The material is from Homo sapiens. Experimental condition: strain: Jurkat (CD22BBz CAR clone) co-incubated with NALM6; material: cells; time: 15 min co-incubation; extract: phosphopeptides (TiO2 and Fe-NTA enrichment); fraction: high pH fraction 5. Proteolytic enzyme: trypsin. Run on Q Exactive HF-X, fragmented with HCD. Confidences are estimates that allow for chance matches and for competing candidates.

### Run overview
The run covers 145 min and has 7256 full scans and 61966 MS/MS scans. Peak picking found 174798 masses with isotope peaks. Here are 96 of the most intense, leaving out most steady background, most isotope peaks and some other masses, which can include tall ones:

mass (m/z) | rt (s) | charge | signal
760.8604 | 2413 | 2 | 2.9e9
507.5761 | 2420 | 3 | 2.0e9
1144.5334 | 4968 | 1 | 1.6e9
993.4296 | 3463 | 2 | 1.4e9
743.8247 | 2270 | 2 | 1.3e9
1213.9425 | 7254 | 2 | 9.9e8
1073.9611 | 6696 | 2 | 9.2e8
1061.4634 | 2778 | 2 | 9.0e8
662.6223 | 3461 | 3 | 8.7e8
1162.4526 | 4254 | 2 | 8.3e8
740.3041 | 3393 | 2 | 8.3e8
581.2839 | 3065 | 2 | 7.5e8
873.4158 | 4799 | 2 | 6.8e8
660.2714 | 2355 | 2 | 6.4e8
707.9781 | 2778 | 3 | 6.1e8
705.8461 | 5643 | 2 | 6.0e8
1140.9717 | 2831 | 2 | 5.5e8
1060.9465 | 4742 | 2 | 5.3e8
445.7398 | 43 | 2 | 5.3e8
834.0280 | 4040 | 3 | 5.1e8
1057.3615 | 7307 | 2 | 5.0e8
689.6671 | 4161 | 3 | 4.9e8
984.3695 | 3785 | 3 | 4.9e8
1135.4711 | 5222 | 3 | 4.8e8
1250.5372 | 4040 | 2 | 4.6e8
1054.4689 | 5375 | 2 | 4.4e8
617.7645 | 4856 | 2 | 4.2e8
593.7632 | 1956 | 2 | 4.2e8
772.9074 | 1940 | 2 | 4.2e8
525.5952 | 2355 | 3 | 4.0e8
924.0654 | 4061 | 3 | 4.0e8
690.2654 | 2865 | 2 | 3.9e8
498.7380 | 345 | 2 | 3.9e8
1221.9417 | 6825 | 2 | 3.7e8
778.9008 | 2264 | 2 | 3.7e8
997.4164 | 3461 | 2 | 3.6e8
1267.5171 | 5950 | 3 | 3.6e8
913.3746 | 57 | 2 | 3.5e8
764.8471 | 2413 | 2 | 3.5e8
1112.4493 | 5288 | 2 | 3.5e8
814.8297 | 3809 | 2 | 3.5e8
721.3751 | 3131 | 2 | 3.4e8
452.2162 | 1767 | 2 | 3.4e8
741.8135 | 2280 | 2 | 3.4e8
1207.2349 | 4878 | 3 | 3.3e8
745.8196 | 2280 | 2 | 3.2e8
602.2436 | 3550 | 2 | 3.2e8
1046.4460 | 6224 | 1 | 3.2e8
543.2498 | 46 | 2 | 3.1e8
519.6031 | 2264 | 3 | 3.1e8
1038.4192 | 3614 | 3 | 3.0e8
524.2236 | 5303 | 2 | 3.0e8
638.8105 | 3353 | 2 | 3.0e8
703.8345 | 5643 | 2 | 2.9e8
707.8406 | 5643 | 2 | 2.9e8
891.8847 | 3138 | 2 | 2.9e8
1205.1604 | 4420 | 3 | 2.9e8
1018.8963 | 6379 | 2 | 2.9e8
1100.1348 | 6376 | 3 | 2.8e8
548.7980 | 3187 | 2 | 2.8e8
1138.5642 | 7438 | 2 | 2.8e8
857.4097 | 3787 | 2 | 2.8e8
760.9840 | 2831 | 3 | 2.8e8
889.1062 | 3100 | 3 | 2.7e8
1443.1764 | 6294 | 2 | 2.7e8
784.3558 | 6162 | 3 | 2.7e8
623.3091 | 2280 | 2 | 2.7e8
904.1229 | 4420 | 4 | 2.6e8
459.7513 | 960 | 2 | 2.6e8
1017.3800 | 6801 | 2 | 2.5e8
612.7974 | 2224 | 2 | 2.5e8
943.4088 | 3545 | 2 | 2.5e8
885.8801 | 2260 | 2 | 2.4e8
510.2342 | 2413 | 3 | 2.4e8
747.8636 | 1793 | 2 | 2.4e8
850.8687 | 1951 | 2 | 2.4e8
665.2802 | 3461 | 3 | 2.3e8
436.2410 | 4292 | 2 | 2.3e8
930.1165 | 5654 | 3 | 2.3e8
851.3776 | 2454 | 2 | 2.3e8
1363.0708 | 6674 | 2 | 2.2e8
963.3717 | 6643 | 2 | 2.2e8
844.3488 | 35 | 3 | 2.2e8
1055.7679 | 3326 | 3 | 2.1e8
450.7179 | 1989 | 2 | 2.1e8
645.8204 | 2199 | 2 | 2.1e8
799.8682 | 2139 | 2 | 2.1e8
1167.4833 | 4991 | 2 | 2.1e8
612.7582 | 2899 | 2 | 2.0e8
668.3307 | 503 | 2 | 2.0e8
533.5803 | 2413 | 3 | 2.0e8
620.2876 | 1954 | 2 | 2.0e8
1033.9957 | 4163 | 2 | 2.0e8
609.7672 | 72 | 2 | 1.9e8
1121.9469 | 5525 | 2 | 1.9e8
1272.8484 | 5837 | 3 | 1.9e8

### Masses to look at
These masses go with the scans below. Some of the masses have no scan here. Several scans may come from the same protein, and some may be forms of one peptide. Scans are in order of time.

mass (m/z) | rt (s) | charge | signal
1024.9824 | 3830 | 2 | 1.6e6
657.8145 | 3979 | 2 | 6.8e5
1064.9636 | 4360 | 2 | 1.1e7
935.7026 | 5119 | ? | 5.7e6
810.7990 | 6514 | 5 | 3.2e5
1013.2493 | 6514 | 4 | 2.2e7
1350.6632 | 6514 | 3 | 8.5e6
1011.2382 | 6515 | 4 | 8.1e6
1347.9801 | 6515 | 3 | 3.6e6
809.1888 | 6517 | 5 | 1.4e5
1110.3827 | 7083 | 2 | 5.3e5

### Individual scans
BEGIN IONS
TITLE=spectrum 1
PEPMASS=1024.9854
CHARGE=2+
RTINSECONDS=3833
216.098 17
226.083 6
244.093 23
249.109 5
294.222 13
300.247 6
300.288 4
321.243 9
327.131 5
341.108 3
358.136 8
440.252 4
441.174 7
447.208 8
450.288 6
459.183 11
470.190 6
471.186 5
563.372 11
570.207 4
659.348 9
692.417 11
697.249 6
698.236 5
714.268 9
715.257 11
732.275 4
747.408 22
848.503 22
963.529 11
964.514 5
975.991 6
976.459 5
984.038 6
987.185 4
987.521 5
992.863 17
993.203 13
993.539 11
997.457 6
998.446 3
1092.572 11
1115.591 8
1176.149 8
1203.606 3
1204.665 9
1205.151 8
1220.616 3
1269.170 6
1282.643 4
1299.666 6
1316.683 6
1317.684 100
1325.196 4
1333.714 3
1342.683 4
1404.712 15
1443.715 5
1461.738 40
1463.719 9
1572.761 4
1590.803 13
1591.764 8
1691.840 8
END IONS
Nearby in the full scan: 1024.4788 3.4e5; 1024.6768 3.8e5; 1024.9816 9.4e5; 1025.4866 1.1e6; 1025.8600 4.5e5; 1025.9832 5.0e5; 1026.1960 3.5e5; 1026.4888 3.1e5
Best match: NENTEGSPQEDGVELEGLK(+4)
Certainty: 0.99
Other contenders: none
Annotated peaks:
- 216.098: a2
- 226.083: b2-H2O
- 244.093: b2
- 321.243: y3
- 341.108: b3-NH3
- 358.136: b3
- 441.174: b4-H2O
- 450.288: y4
- 459.183: b4
- 470.190: PQED internal
- 563.372: y5
- 570.207: b5-H2O
- 659.348: y12²⁺
- 692.417: y6
- 714.268: b7-H2O
- 715.257: b7-NH3
- 732.275: b7
- 848.503: y8
- 963.529: y9
- 1092.572: y10
- 1203.606: y11-NH3
- 1220.616: y11
- 1299.666: y12-H2O
- 1317.684: y12
- 1404.712: y13
- 1443.715: y14-H2O
- 1461.738: y14
- 1572.761: y15-H2O
- 1590.803: y15
- 1691.840: y16

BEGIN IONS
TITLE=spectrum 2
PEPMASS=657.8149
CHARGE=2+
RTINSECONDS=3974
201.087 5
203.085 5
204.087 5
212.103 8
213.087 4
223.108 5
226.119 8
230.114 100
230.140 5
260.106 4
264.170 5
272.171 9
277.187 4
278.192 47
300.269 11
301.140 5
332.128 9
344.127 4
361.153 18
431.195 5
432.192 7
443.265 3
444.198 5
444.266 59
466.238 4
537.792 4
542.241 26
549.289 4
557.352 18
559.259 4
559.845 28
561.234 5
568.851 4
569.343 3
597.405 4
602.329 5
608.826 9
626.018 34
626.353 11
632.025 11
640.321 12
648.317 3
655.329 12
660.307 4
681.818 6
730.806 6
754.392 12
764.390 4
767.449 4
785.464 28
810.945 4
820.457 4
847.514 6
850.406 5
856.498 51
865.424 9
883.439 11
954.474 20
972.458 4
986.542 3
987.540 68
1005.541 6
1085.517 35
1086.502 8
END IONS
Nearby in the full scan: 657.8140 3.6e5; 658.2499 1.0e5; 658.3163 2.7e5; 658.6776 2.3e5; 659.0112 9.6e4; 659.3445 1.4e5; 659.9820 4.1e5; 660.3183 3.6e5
Best match: TQMAEVLPS(ph)PR(+6)
Certainty: 0.99
Other contenders: none
Annotated peaks:
- 201.087: AE internal
- 203.085: MA internal
- 212.103: b2-H2O
- 213.087: b2-NH3
- 230.114: b2
- 260.106: QM internal
- 278.192: y2
- 332.128: MAE internal
- 344.127: b3-NH3
- 361.153: b3
- 431.195: MAEV internal
- 432.192: b4
- 444.266: y4-H3PO4
- 542.241: y4
- 557.352: y5-H3PO4
- 561.234: b5
- 608.826: precursor-H3PO4²⁺
- 655.329: y5
- 660.307: b6
- 754.392: y6
- 785.464: y7-H3PO4
- 856.498: y8-H3PO4
- 865.424: y7-H2O
- 883.439: y7
- 954.474: y8
- 987.540: y9-H3PO4
- 1085.517: y9

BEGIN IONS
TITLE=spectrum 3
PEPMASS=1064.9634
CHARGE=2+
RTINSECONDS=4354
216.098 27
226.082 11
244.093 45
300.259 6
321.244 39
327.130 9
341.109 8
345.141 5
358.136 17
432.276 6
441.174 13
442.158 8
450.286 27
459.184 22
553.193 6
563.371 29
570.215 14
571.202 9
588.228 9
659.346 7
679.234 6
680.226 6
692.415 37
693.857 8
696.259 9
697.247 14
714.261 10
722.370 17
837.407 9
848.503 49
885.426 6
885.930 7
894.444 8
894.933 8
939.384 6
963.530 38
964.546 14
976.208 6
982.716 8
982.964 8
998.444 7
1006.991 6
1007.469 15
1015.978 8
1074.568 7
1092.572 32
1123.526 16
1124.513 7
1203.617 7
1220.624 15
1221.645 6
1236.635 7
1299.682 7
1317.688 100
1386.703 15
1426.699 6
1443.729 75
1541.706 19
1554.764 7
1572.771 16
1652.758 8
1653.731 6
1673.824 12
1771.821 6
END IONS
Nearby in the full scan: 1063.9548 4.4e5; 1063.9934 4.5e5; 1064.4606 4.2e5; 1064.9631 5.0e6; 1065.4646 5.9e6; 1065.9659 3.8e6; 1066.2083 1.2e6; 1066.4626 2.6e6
Relative to scan 1, this peptide measures about 79.96 Da heavier. The peaks in common include scan 1's y5, y6, y8, y9, y10, y11, y12 and y12²⁺. Moved by the same mass: scan 1's y14 to 1541.706.
Best match: NENTEGS(ph)PQEDGVELEGLK(+4)
Certainty: 0.99
Other contenders: none
Annotated peaks:
- 216.098: a2
- 226.082: b2-H2O
- 244.093: b2
- 321.244: y3
- 327.130: ENT-H2O internal
- 341.109: b3-NH3
- 345.141: ENT internal
- 358.136: b3
- 432.276: y4-H2O
- 441.174: b4-H2O
- 442.158: b4-NH3
- 450.286: y4
- 459.184: b4
- 563.371: y5
- 570.215: b5-H2O
- 571.202: b5-NH3
- 588.228: b5
- 659.346: y12²⁺
- 692.415: y6
- 693.857: y13-H3PO4²⁺
- 722.370: y14-H3PO4²⁺
- 837.407: y16-H3PO4²⁺
- 848.503: y8
- 939.384: b9-H3PO4
- 963.530: y9
- 1015.978: precursor-H3PO4²⁺
- 1074.568: y10-H2O
- 1092.572: y10
- 1220.624: y11
- 1299.682: y12-H2O
- 1317.688: y12
- 1386.703: y13-H3PO4
- 1443.729: y14-H3PO4
- 1541.706: y14
- 1572.771: y15-H3PO4
- 1653.731: y15-NH3
- 1673.824: y16-H3PO4

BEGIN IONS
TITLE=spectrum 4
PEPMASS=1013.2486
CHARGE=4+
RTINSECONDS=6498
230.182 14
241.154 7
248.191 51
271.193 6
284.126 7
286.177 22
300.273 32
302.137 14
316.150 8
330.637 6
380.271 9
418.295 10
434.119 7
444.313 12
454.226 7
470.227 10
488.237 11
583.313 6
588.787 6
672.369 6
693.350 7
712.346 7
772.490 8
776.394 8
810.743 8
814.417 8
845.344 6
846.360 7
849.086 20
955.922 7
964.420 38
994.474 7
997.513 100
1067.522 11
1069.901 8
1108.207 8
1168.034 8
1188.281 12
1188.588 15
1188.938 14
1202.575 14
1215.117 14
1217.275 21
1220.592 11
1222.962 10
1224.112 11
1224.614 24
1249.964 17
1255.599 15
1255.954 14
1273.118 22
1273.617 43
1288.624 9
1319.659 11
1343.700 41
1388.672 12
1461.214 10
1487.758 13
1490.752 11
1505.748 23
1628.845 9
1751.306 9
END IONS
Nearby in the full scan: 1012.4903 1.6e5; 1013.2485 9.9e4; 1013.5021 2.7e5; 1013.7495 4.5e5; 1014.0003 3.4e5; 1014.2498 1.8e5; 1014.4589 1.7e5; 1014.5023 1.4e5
Best match: SVVSDLEADDVK(+4)GSVPLSSS(ph)PPATHFPDETEITNPVPK(+4)
Certainty: 0.60
Other contenders: SVVSDLEADDVK(+4)GSVPLS(ph)SSPPATHFPDETEITNPVPK(+4) (prob. 0.20); SVVSDLEADDVK(+4)GSVPLSS(ph)SPPATHFPDETEITNPVPK(+4) (prob. 0.10)
Localization is not certain.
Annotated peaks (best match):
- 230.182: y2-H2O
- 248.191: y2
- 284.126: VSD-H2O internal
- 286.177: b3
- 302.137: VSD internal
- 316.150: SDL internal
- 444.313: y4
- 470.227: b5-H2O
- 488.237: b5
- 583.313: b6-H2O
- 712.346: b7-H2O
- 772.490: y7
- 814.417: y14²⁺
- 849.086: y23³⁺
- 997.513: y18²⁺
- 1168.034: y21²⁺
- 1224.112: y23-H3PO4²⁺
- 1224.614: y23-H3PO4²⁺ isotope
- 1255.599: y35³⁺
- 1273.118: y23²⁺
- 1273.617: y23²⁺ isotope
- 1288.624: y36³⁺
- 1319.659: b13
- 1343.700: y12
- 1388.672: b14-H2O
- 1487.758: b15-H2O
- 1490.752: y13
- 1505.748: b15

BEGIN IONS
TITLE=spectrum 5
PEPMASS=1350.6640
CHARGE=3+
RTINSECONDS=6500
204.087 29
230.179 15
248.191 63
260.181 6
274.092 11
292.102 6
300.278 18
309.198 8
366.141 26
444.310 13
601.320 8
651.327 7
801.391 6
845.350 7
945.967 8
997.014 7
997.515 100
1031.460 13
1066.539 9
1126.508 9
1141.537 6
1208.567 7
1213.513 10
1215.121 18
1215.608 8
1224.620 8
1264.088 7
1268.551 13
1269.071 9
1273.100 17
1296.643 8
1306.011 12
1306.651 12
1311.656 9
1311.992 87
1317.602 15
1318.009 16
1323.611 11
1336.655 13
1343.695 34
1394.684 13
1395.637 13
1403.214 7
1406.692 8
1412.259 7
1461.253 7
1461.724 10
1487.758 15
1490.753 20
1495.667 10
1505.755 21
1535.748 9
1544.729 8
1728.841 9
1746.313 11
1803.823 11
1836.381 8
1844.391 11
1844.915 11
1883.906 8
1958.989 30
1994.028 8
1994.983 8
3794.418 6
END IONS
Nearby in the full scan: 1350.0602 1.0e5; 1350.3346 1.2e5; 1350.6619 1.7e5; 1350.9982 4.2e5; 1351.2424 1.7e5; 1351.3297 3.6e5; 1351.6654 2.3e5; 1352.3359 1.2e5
Best match: SVVSDLEADDVK(+4)GSVPLSSS(ph)PPATHFPDETEITNPVPK(+4)
Certainty: 0.65
Other contenders: SVVSDLEADDVK(+4)GSVPLS(ph)SSPPATHFPDETEITNPVPK(+4) (prob. 0.15); SVVSDLEADDVK(+4)GSVPLSS(ph)SPPATHFPDETEITNPVPK(+4) (prob. 0.10)
Localization is not certain.
Annotated peaks (best match):
- 230.179: y2-H2O
- 248.191: y2
- 444.310: y4
- 601.320: b6
- 651.327: b13-H2O²⁺
- 801.391: b8
- 997.515: y18²⁺
- 1031.460: b10
- 1264.088: y23-H2O²⁺
- 1273.100: y23²⁺
- 1318.009: precursor-H3PO4³⁺
- 1343.695: y12
- 1394.684: y26²⁺
- 1406.692: b14
- 1461.253: y28-H3PO4²⁺
- 1487.758: b15-H2O
- 1490.753: y13
- 1505.755: b15
- 1728.841: y15
- 1803.823: b34²⁺
- 1958.989: b20-H3PO4
- 1994.028: y18

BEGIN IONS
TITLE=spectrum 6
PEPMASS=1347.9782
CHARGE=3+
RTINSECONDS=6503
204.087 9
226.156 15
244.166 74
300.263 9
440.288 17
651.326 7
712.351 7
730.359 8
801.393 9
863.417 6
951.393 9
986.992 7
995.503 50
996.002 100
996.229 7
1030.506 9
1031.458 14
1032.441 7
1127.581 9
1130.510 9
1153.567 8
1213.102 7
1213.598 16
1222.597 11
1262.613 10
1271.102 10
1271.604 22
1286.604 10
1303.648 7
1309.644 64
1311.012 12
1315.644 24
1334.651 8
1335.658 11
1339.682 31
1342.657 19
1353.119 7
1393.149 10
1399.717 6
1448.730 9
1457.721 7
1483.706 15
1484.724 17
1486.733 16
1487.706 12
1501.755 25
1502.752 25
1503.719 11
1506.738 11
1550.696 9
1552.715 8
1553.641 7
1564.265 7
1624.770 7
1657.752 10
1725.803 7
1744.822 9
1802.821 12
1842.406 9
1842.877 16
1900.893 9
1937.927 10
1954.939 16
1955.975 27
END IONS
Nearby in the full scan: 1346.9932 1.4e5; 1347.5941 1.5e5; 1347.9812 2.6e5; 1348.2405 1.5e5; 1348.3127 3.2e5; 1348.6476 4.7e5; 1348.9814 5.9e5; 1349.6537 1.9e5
Best match: SVVSDLEADDVKGSVPLSSS(ph)PPATHFPDETEITNPVPK
Certainty: 0.60
Other contenders: SVVSDLEADDVKGSVPLS(ph)SSPPATHFPDETEITNPVPK (prob. 0.15); SVVSDLEADDVKGSVPLSS(ph)SPPATHFPDETEITNPVPK (prob. 0.10)
Localization is not certain.
Annotated peaks (best match):
- 226.156: y2-H2O
- 244.166: y2
- 440.288: y4
- 651.326: PPATHF internal
- 712.351: b7-H2O
- 730.359: b7
- 801.393: b8
- 986.992: y18-NH3²⁺
- 995.503: y18²⁺
- 996.002: y18²⁺ isotope
- 1031.458: b10
- 1127.581: y10
- 1130.510: b11
- 1271.102: y23²⁺
- 1271.604: y23²⁺ isotope
- 1315.644: b13
- 1339.682: y12
- 1483.706: b15-H2O
- 1484.724: b15-NH3
- 1486.733: y13
- 1501.755: b15
- 1502.752: b15 isotope
- 1744.822: b33²⁺
- 1954.939: b20-H3PO4

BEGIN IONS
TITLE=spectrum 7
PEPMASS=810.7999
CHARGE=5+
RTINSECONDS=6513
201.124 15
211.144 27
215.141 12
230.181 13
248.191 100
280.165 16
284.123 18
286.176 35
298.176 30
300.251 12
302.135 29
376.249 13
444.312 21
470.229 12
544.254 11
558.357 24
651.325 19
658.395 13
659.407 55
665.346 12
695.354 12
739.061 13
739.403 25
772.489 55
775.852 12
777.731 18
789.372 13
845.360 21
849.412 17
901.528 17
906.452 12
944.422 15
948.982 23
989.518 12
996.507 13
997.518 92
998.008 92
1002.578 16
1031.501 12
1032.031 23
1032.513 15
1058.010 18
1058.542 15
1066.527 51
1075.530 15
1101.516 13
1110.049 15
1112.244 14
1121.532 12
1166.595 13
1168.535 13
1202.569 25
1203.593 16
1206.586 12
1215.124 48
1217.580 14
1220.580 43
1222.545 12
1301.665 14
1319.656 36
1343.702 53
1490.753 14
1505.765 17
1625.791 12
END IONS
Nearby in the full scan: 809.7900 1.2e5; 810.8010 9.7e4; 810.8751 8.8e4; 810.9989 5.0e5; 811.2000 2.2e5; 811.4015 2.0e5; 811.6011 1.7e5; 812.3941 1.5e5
Best match: SVVSDLEADDVK(+4)GSVPLSSS(ph)PPATHFPDETEITNPVPK(+4)
Certainty: 0.80
Other contenders: SVVSDLEADDVK(+4)GSVPLSS(ph)SPPATHFPDETEITNPVPK(+4) (prob. 0.05)
Localization is not certain.
Annotated peaks (best match):
- 201.124: LS internal
- 211.144: PL internal
- 215.141: IT internal
- 230.181: y2-H2O
- 248.191: y2
- 280.165: PLS-H2O internal
- 284.123: VSD-H2O internal
- 286.176: b3
- 298.176: PLS internal
- 302.135: VSD internal
- 376.249: VK(+4)GS internal
- 444.312: y4
- 470.229: b5-H2O
- 558.357: y5
- 651.325: b13-H2O²⁺
- 659.407: y6
- 665.346: y18³⁺
- 772.489: y7
- 901.528: y8
- 948.982: y17²⁺
- 997.518: y18²⁺
- 1002.578: y9
- 1032.031: y19-H3PO4²⁺
- 1075.530: y20-H3PO4²⁺
- 1301.665: b13-H2O
- 1319.656: b13
- 1343.702: y12
- 1490.753: y13
- 1505.765: b15

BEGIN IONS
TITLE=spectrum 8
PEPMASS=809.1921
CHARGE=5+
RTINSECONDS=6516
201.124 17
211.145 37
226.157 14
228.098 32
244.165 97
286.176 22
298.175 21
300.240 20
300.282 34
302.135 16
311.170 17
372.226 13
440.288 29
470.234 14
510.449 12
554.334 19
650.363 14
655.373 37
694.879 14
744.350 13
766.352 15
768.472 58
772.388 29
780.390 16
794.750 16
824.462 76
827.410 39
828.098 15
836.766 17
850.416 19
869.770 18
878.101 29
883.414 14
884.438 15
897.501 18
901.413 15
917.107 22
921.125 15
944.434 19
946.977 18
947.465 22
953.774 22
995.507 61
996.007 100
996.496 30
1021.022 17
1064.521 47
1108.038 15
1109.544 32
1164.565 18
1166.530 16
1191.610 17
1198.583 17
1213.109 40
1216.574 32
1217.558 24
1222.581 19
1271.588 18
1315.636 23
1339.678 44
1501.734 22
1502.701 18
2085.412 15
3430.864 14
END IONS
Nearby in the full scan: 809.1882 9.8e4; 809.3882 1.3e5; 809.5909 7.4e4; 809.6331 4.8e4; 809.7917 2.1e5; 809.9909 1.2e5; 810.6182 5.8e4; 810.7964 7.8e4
Best match: SVVSDLEADDVKGSVPLSSS(ph)PPATHFPDETEITNPVPK
Certainty: 0.50
Other contenders: SVVSDLEADDVKGSVPLS(ph)SSPPATHFPDETEITNPVPK (prob. 0.20); SVVSDLEADDVKGSVPLSS(ph)SPPATHFPDETEITNPVPK (prob. 0.15)
Localization is not certain.
Annotated peaks (best match):
- 226.157: y2-H2O
- 244.165: y2
- 286.176: b3
- 298.175: PLS internal
- 302.135: VSD internal
- 311.170: NPV internal
- 372.226: VKGS internal
- 440.288: y4
- 470.234: b5-H2O
- 554.334: y5
- 655.373: y6
- 768.472: y7
- 897.501: y8
- 946.977: y17²⁺
- 995.507: y18²⁺
- 996.007: y18²⁺ isotope
- 1222.581: y22²⁺
- 1315.636: b13
- 1339.678: y12
- 1501.734: b15

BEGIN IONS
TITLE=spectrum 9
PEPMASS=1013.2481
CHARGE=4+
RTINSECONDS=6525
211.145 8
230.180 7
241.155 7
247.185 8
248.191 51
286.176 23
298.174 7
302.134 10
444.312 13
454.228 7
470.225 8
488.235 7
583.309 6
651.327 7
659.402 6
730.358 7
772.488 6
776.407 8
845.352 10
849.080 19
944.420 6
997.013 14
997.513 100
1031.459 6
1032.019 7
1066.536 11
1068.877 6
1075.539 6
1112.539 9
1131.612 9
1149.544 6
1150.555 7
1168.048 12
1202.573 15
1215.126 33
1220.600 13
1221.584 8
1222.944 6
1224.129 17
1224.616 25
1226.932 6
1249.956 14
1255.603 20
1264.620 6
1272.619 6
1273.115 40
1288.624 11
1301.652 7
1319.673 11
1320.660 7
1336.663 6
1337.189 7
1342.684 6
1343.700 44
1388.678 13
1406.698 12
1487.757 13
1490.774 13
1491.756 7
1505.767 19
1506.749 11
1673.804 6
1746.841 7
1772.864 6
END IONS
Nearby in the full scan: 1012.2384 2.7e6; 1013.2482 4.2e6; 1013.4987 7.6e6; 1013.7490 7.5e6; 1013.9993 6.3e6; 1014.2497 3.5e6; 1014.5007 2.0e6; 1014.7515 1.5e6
Best match: SVVSDLEADDVK(+4)GSVPLSSS(ph)PPATHFPDETEITNPVPK(+4)
Certainty: 0.95
Other contenders: none
Annotated peaks:
- 211.145: PL internal
- 230.180: y2-H2O
- 248.191: y2
- 286.176: b3
- 298.174: PLS internal
- 302.134: VSD internal
- 444.312: y4
- 470.225: b5-H2O
- 488.235: b5
- 583.309: b6-H2O
- 651.327: b13-H2O²⁺
- 659.402: y6
- 730.358: b7
- 772.488: y7
- 849.080: y23³⁺
- 997.513: y18²⁺
- 1031.459: b10
- 1032.019: y19-H3PO4²⁺
- 1075.539: y20-H3PO4²⁺
- 1131.612: y10
- 1150.555: y32³⁺
- 1168.048: y21²⁺
- 1224.129: y23-H3PO4²⁺
- 1255.603: y35³⁺
- 1273.115: y23²⁺
- 1288.624: y36³⁺
- 1301.652: b13-H2O
- 1319.673: b13
- 1343.700: y12
- 1388.678: b14-H2O
- 1406.698: b14
- 1487.757: b15-H2O
- 1490.774: y13
- 1505.767: b15
- 1746.841: b33²⁺
- 1772.864: y33-H2O²⁺

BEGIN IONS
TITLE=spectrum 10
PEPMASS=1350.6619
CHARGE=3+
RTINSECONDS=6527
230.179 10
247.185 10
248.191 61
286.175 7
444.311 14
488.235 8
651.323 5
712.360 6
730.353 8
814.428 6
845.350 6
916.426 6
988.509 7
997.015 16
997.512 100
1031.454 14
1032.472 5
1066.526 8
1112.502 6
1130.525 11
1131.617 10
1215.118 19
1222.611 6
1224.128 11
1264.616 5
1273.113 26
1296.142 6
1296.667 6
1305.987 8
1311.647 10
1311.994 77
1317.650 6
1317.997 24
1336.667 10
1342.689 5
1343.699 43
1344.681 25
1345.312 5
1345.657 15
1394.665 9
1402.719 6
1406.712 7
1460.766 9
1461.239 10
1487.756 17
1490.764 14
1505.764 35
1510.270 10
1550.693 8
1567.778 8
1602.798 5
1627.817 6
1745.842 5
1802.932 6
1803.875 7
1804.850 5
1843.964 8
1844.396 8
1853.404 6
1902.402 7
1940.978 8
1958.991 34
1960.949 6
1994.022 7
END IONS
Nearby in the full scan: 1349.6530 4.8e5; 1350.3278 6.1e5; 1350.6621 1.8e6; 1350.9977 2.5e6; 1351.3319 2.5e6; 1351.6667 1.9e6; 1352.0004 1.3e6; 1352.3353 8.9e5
The same neutral mass as scan 9, at another charge and at about the same time. Shared peaks include scan 9's b15, y2, y4, y10, y12, y13, y18²⁺ and y23²⁺.
Best match: SVVSDLEADDVK(+4)GSVPLSSS(ph)PPATHFPDETEITNPVPK(+4)
Certainty: 0.70
Other contenders: SVVSDLEADDVK(+4)GSVPLSS(ph)SPPATHFPDETEITNPVPK(+4) (prob. 0.10); SVVSDLEADDVK(+4)GSVPLS(ph)SSPPATHFPDETEITNPVPK(+4) (prob. 0.05)
Localization is not certain.
Annotated peaks (best match):
- 230.179: y2-H2O
- 248.191: y2
- 286.175: b3
- 444.311: y4
- 488.235: b5
- 651.323: b13-H2O²⁺
- 712.360: b7-H2O
- 730.353: b7
- 916.426: b9
- 988.509: y18-H2O²⁺
- 997.512: y18²⁺
- 1031.454: b10
- 1112.502: b11-H2O
- 1130.525: b11
- 1131.617: y10
- 1224.128: y23-H3PO4²⁺
- 1273.113: y23²⁺
- 1317.997: precursor-H3PO4³⁺
- 1343.699: y12
- 1394.665: y26²⁺
- 1406.712: b14
- 1487.756: b15-H2O
- 1490.764: y13
- 1505.764: b15
- 1510.270: y28²⁺
- 1567.778: y29²⁺
- 1602.798: b16
- 1627.817: y14
- 1802.932: b18
- 1958.991: b20-H3PO4
- 1994.022: y18

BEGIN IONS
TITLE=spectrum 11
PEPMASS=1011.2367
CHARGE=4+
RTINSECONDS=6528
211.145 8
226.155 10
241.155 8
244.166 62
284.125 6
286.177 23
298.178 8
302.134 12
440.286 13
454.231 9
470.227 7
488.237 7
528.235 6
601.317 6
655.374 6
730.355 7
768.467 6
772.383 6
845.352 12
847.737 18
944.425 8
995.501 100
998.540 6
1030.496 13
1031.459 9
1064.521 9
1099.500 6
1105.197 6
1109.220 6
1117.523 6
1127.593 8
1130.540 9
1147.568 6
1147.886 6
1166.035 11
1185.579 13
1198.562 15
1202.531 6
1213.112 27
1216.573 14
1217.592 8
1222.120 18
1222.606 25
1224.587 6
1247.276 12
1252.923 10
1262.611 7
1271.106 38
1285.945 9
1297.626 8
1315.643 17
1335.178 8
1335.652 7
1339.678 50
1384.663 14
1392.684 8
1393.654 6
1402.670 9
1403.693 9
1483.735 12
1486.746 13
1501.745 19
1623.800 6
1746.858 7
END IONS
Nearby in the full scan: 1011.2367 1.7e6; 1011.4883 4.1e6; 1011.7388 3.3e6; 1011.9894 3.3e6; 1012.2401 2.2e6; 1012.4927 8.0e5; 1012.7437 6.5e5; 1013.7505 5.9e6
Compared with scan 9, the neutral mass is about 8.05 Da lighter. Recurring here: scan 9's b3, b5, b7 and b10. Shifted by that mass, divided by the ion's charge: that scan's y32³⁺ to 1147.886, y35³⁺ to 1252.923, y36³⁺ to 1285.945.
Best match: SVVSDLEADDVKGSVPLSSS(ph)PPATHFPDETEITNPVPK
Certainty: 0.65
Other contenders: SVVSDLEADDVKGSVPLS(ph)SSPPATHFPDETEITNPVPK (prob. 0.20); SVVSDLEADDVKGSVPLSS(ph)SPPATHFPDETEITNPVPK (prob. 0.10)
Localization is not certain.
Annotated peaks (best match):
- 211.145: PL internal
- 226.155: y2-H2O
- 244.166: y2
- 284.125: VSD-H2O internal
- 286.177: b3
- 298.178: PLS internal
- 302.134: VSD internal
- 440.286: y4
- 470.227: b5-H2O
- 488.237: b5
- 601.317: b6
- 655.374: y6
- 730.355: b7
- 768.467: y7
- 847.737: y23³⁺
- 995.501: y18²⁺
- 998.540: y9
- 1031.459: b10
- 1127.593: y10
- 1130.540: b11
- 1147.886: y32³⁺
- 1166.035: y21²⁺
- 1185.579: y33³⁺
- 1222.120: y23-H3PO4²⁺
- 1252.923: y35³⁺
- 1262.611: y23-NH3²⁺
- 1271.106: y23²⁺
- 1285.945: y36³⁺
- 1297.626: b13-H2O
- 1315.643: b13
- 1339.678: y12
- 1384.663: b14-H2O
- 1392.684: y26²⁺
- 1402.670: b14
- 1483.735: b15-H2O
- 1486.746: y13
- 1501.745: b15
- 1623.800: y14

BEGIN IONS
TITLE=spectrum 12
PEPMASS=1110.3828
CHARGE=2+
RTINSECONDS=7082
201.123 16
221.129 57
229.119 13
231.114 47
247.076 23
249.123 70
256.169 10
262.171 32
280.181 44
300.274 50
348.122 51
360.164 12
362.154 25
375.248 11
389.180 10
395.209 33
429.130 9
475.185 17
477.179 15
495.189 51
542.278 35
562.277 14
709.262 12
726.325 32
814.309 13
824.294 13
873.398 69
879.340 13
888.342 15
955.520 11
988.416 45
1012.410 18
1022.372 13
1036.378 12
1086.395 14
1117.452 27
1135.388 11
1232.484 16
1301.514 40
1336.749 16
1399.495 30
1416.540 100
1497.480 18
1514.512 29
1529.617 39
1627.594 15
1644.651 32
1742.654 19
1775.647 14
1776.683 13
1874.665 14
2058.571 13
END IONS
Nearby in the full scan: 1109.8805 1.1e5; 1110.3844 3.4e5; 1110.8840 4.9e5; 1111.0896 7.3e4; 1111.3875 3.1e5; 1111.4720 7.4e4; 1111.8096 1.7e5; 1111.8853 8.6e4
Best match: FTMDLDS(ph)DEDFS(ph)DFDEK(+4)
Certainty: 0.99
Other contenders: none
Annotated peaks:
- 201.123: DL-CO internal
- 221.129: a2
- 229.119: DL internal
- 231.114: b2-H2O
- 247.076: MD internal
- 249.123: b2
- 262.171: y2-H2O
- 280.181: y2
- 348.122: TMD internal
- 362.154: b3-H2O
- 395.209: y3
- 475.185: MDLD internal
- 477.179: b4-H2O
- 495.189: b4
- 542.278: y4
- 726.325: y6-H3PO4
- 814.309: y13-H3PO4²⁺
- 824.294: y6
- 873.398: y7-H3PO4
- 988.416: y8-H3PO4
- 1036.378: b9-H3PO4
- 1086.395: y8
- 1117.452: y9-H3PO4
- 1232.484: y10-H3PO4
- 1399.495: y11-H3PO4
- 1497.480: y11
- 1514.512: y12-H3PO4
- 1627.594: y13-H3PO4
- 1742.654: y14-H3PO4

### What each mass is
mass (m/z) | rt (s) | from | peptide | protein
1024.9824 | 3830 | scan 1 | NENTEGSPQEDGVELEGLK(+4) | TOP2A
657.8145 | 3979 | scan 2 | TQMAEVLPS(ph)PR(+6) | TOP2A
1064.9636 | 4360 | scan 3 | NENTEGS(ph)PQEDGVELEGLK(+4) | TOP2A
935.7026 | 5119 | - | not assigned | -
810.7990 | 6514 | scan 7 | SVVSDLEADDVK(+4)GSVPLSSS(ph)PPATHFPDETEITNPVPK(+4) (site uncertain) | TOP2A
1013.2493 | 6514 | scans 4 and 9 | SVVSDLEADDVK(+4)GSVPLSSS(ph)PPATHFPDETEITNPVPK(+4) | TOP2A
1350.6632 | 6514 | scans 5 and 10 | SVVSDLEADDVK(+4)GSVPLSSS(ph)PPATHFPDETEITNPVPK(+4) (site uncertain) | TOP2A
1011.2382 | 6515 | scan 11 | SVVSDLEADDVKGSVPLSSS(ph)PPATHFPDETEITNPVPK (site uncertain) | TOP2A
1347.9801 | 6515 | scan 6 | SVVSDLEADDVKGSVPLSSS(ph)PPATHFPDETEITNPVPK (site uncertain) | TOP2A
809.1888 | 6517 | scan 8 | SVVSDLEADDVKGSVPLSSS(ph)PPATHFPDETEITNPVPK (site uncertain) | TOP2A
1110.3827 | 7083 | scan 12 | FTMDLDS(ph)DEDFS(ph)DFDEK(+4) | TOP2A

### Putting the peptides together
- Scans 1, 2, 3, 4, 5, 6, 7, 8, 9, 10, 11 and 12: 4 peptides of DNA topoisomerase 2-alpha (TOP2A, P11388). These scans cover residues 1205-1215, 1241-1259, 1326-1342 and 1374-1411 of its 1531 residues.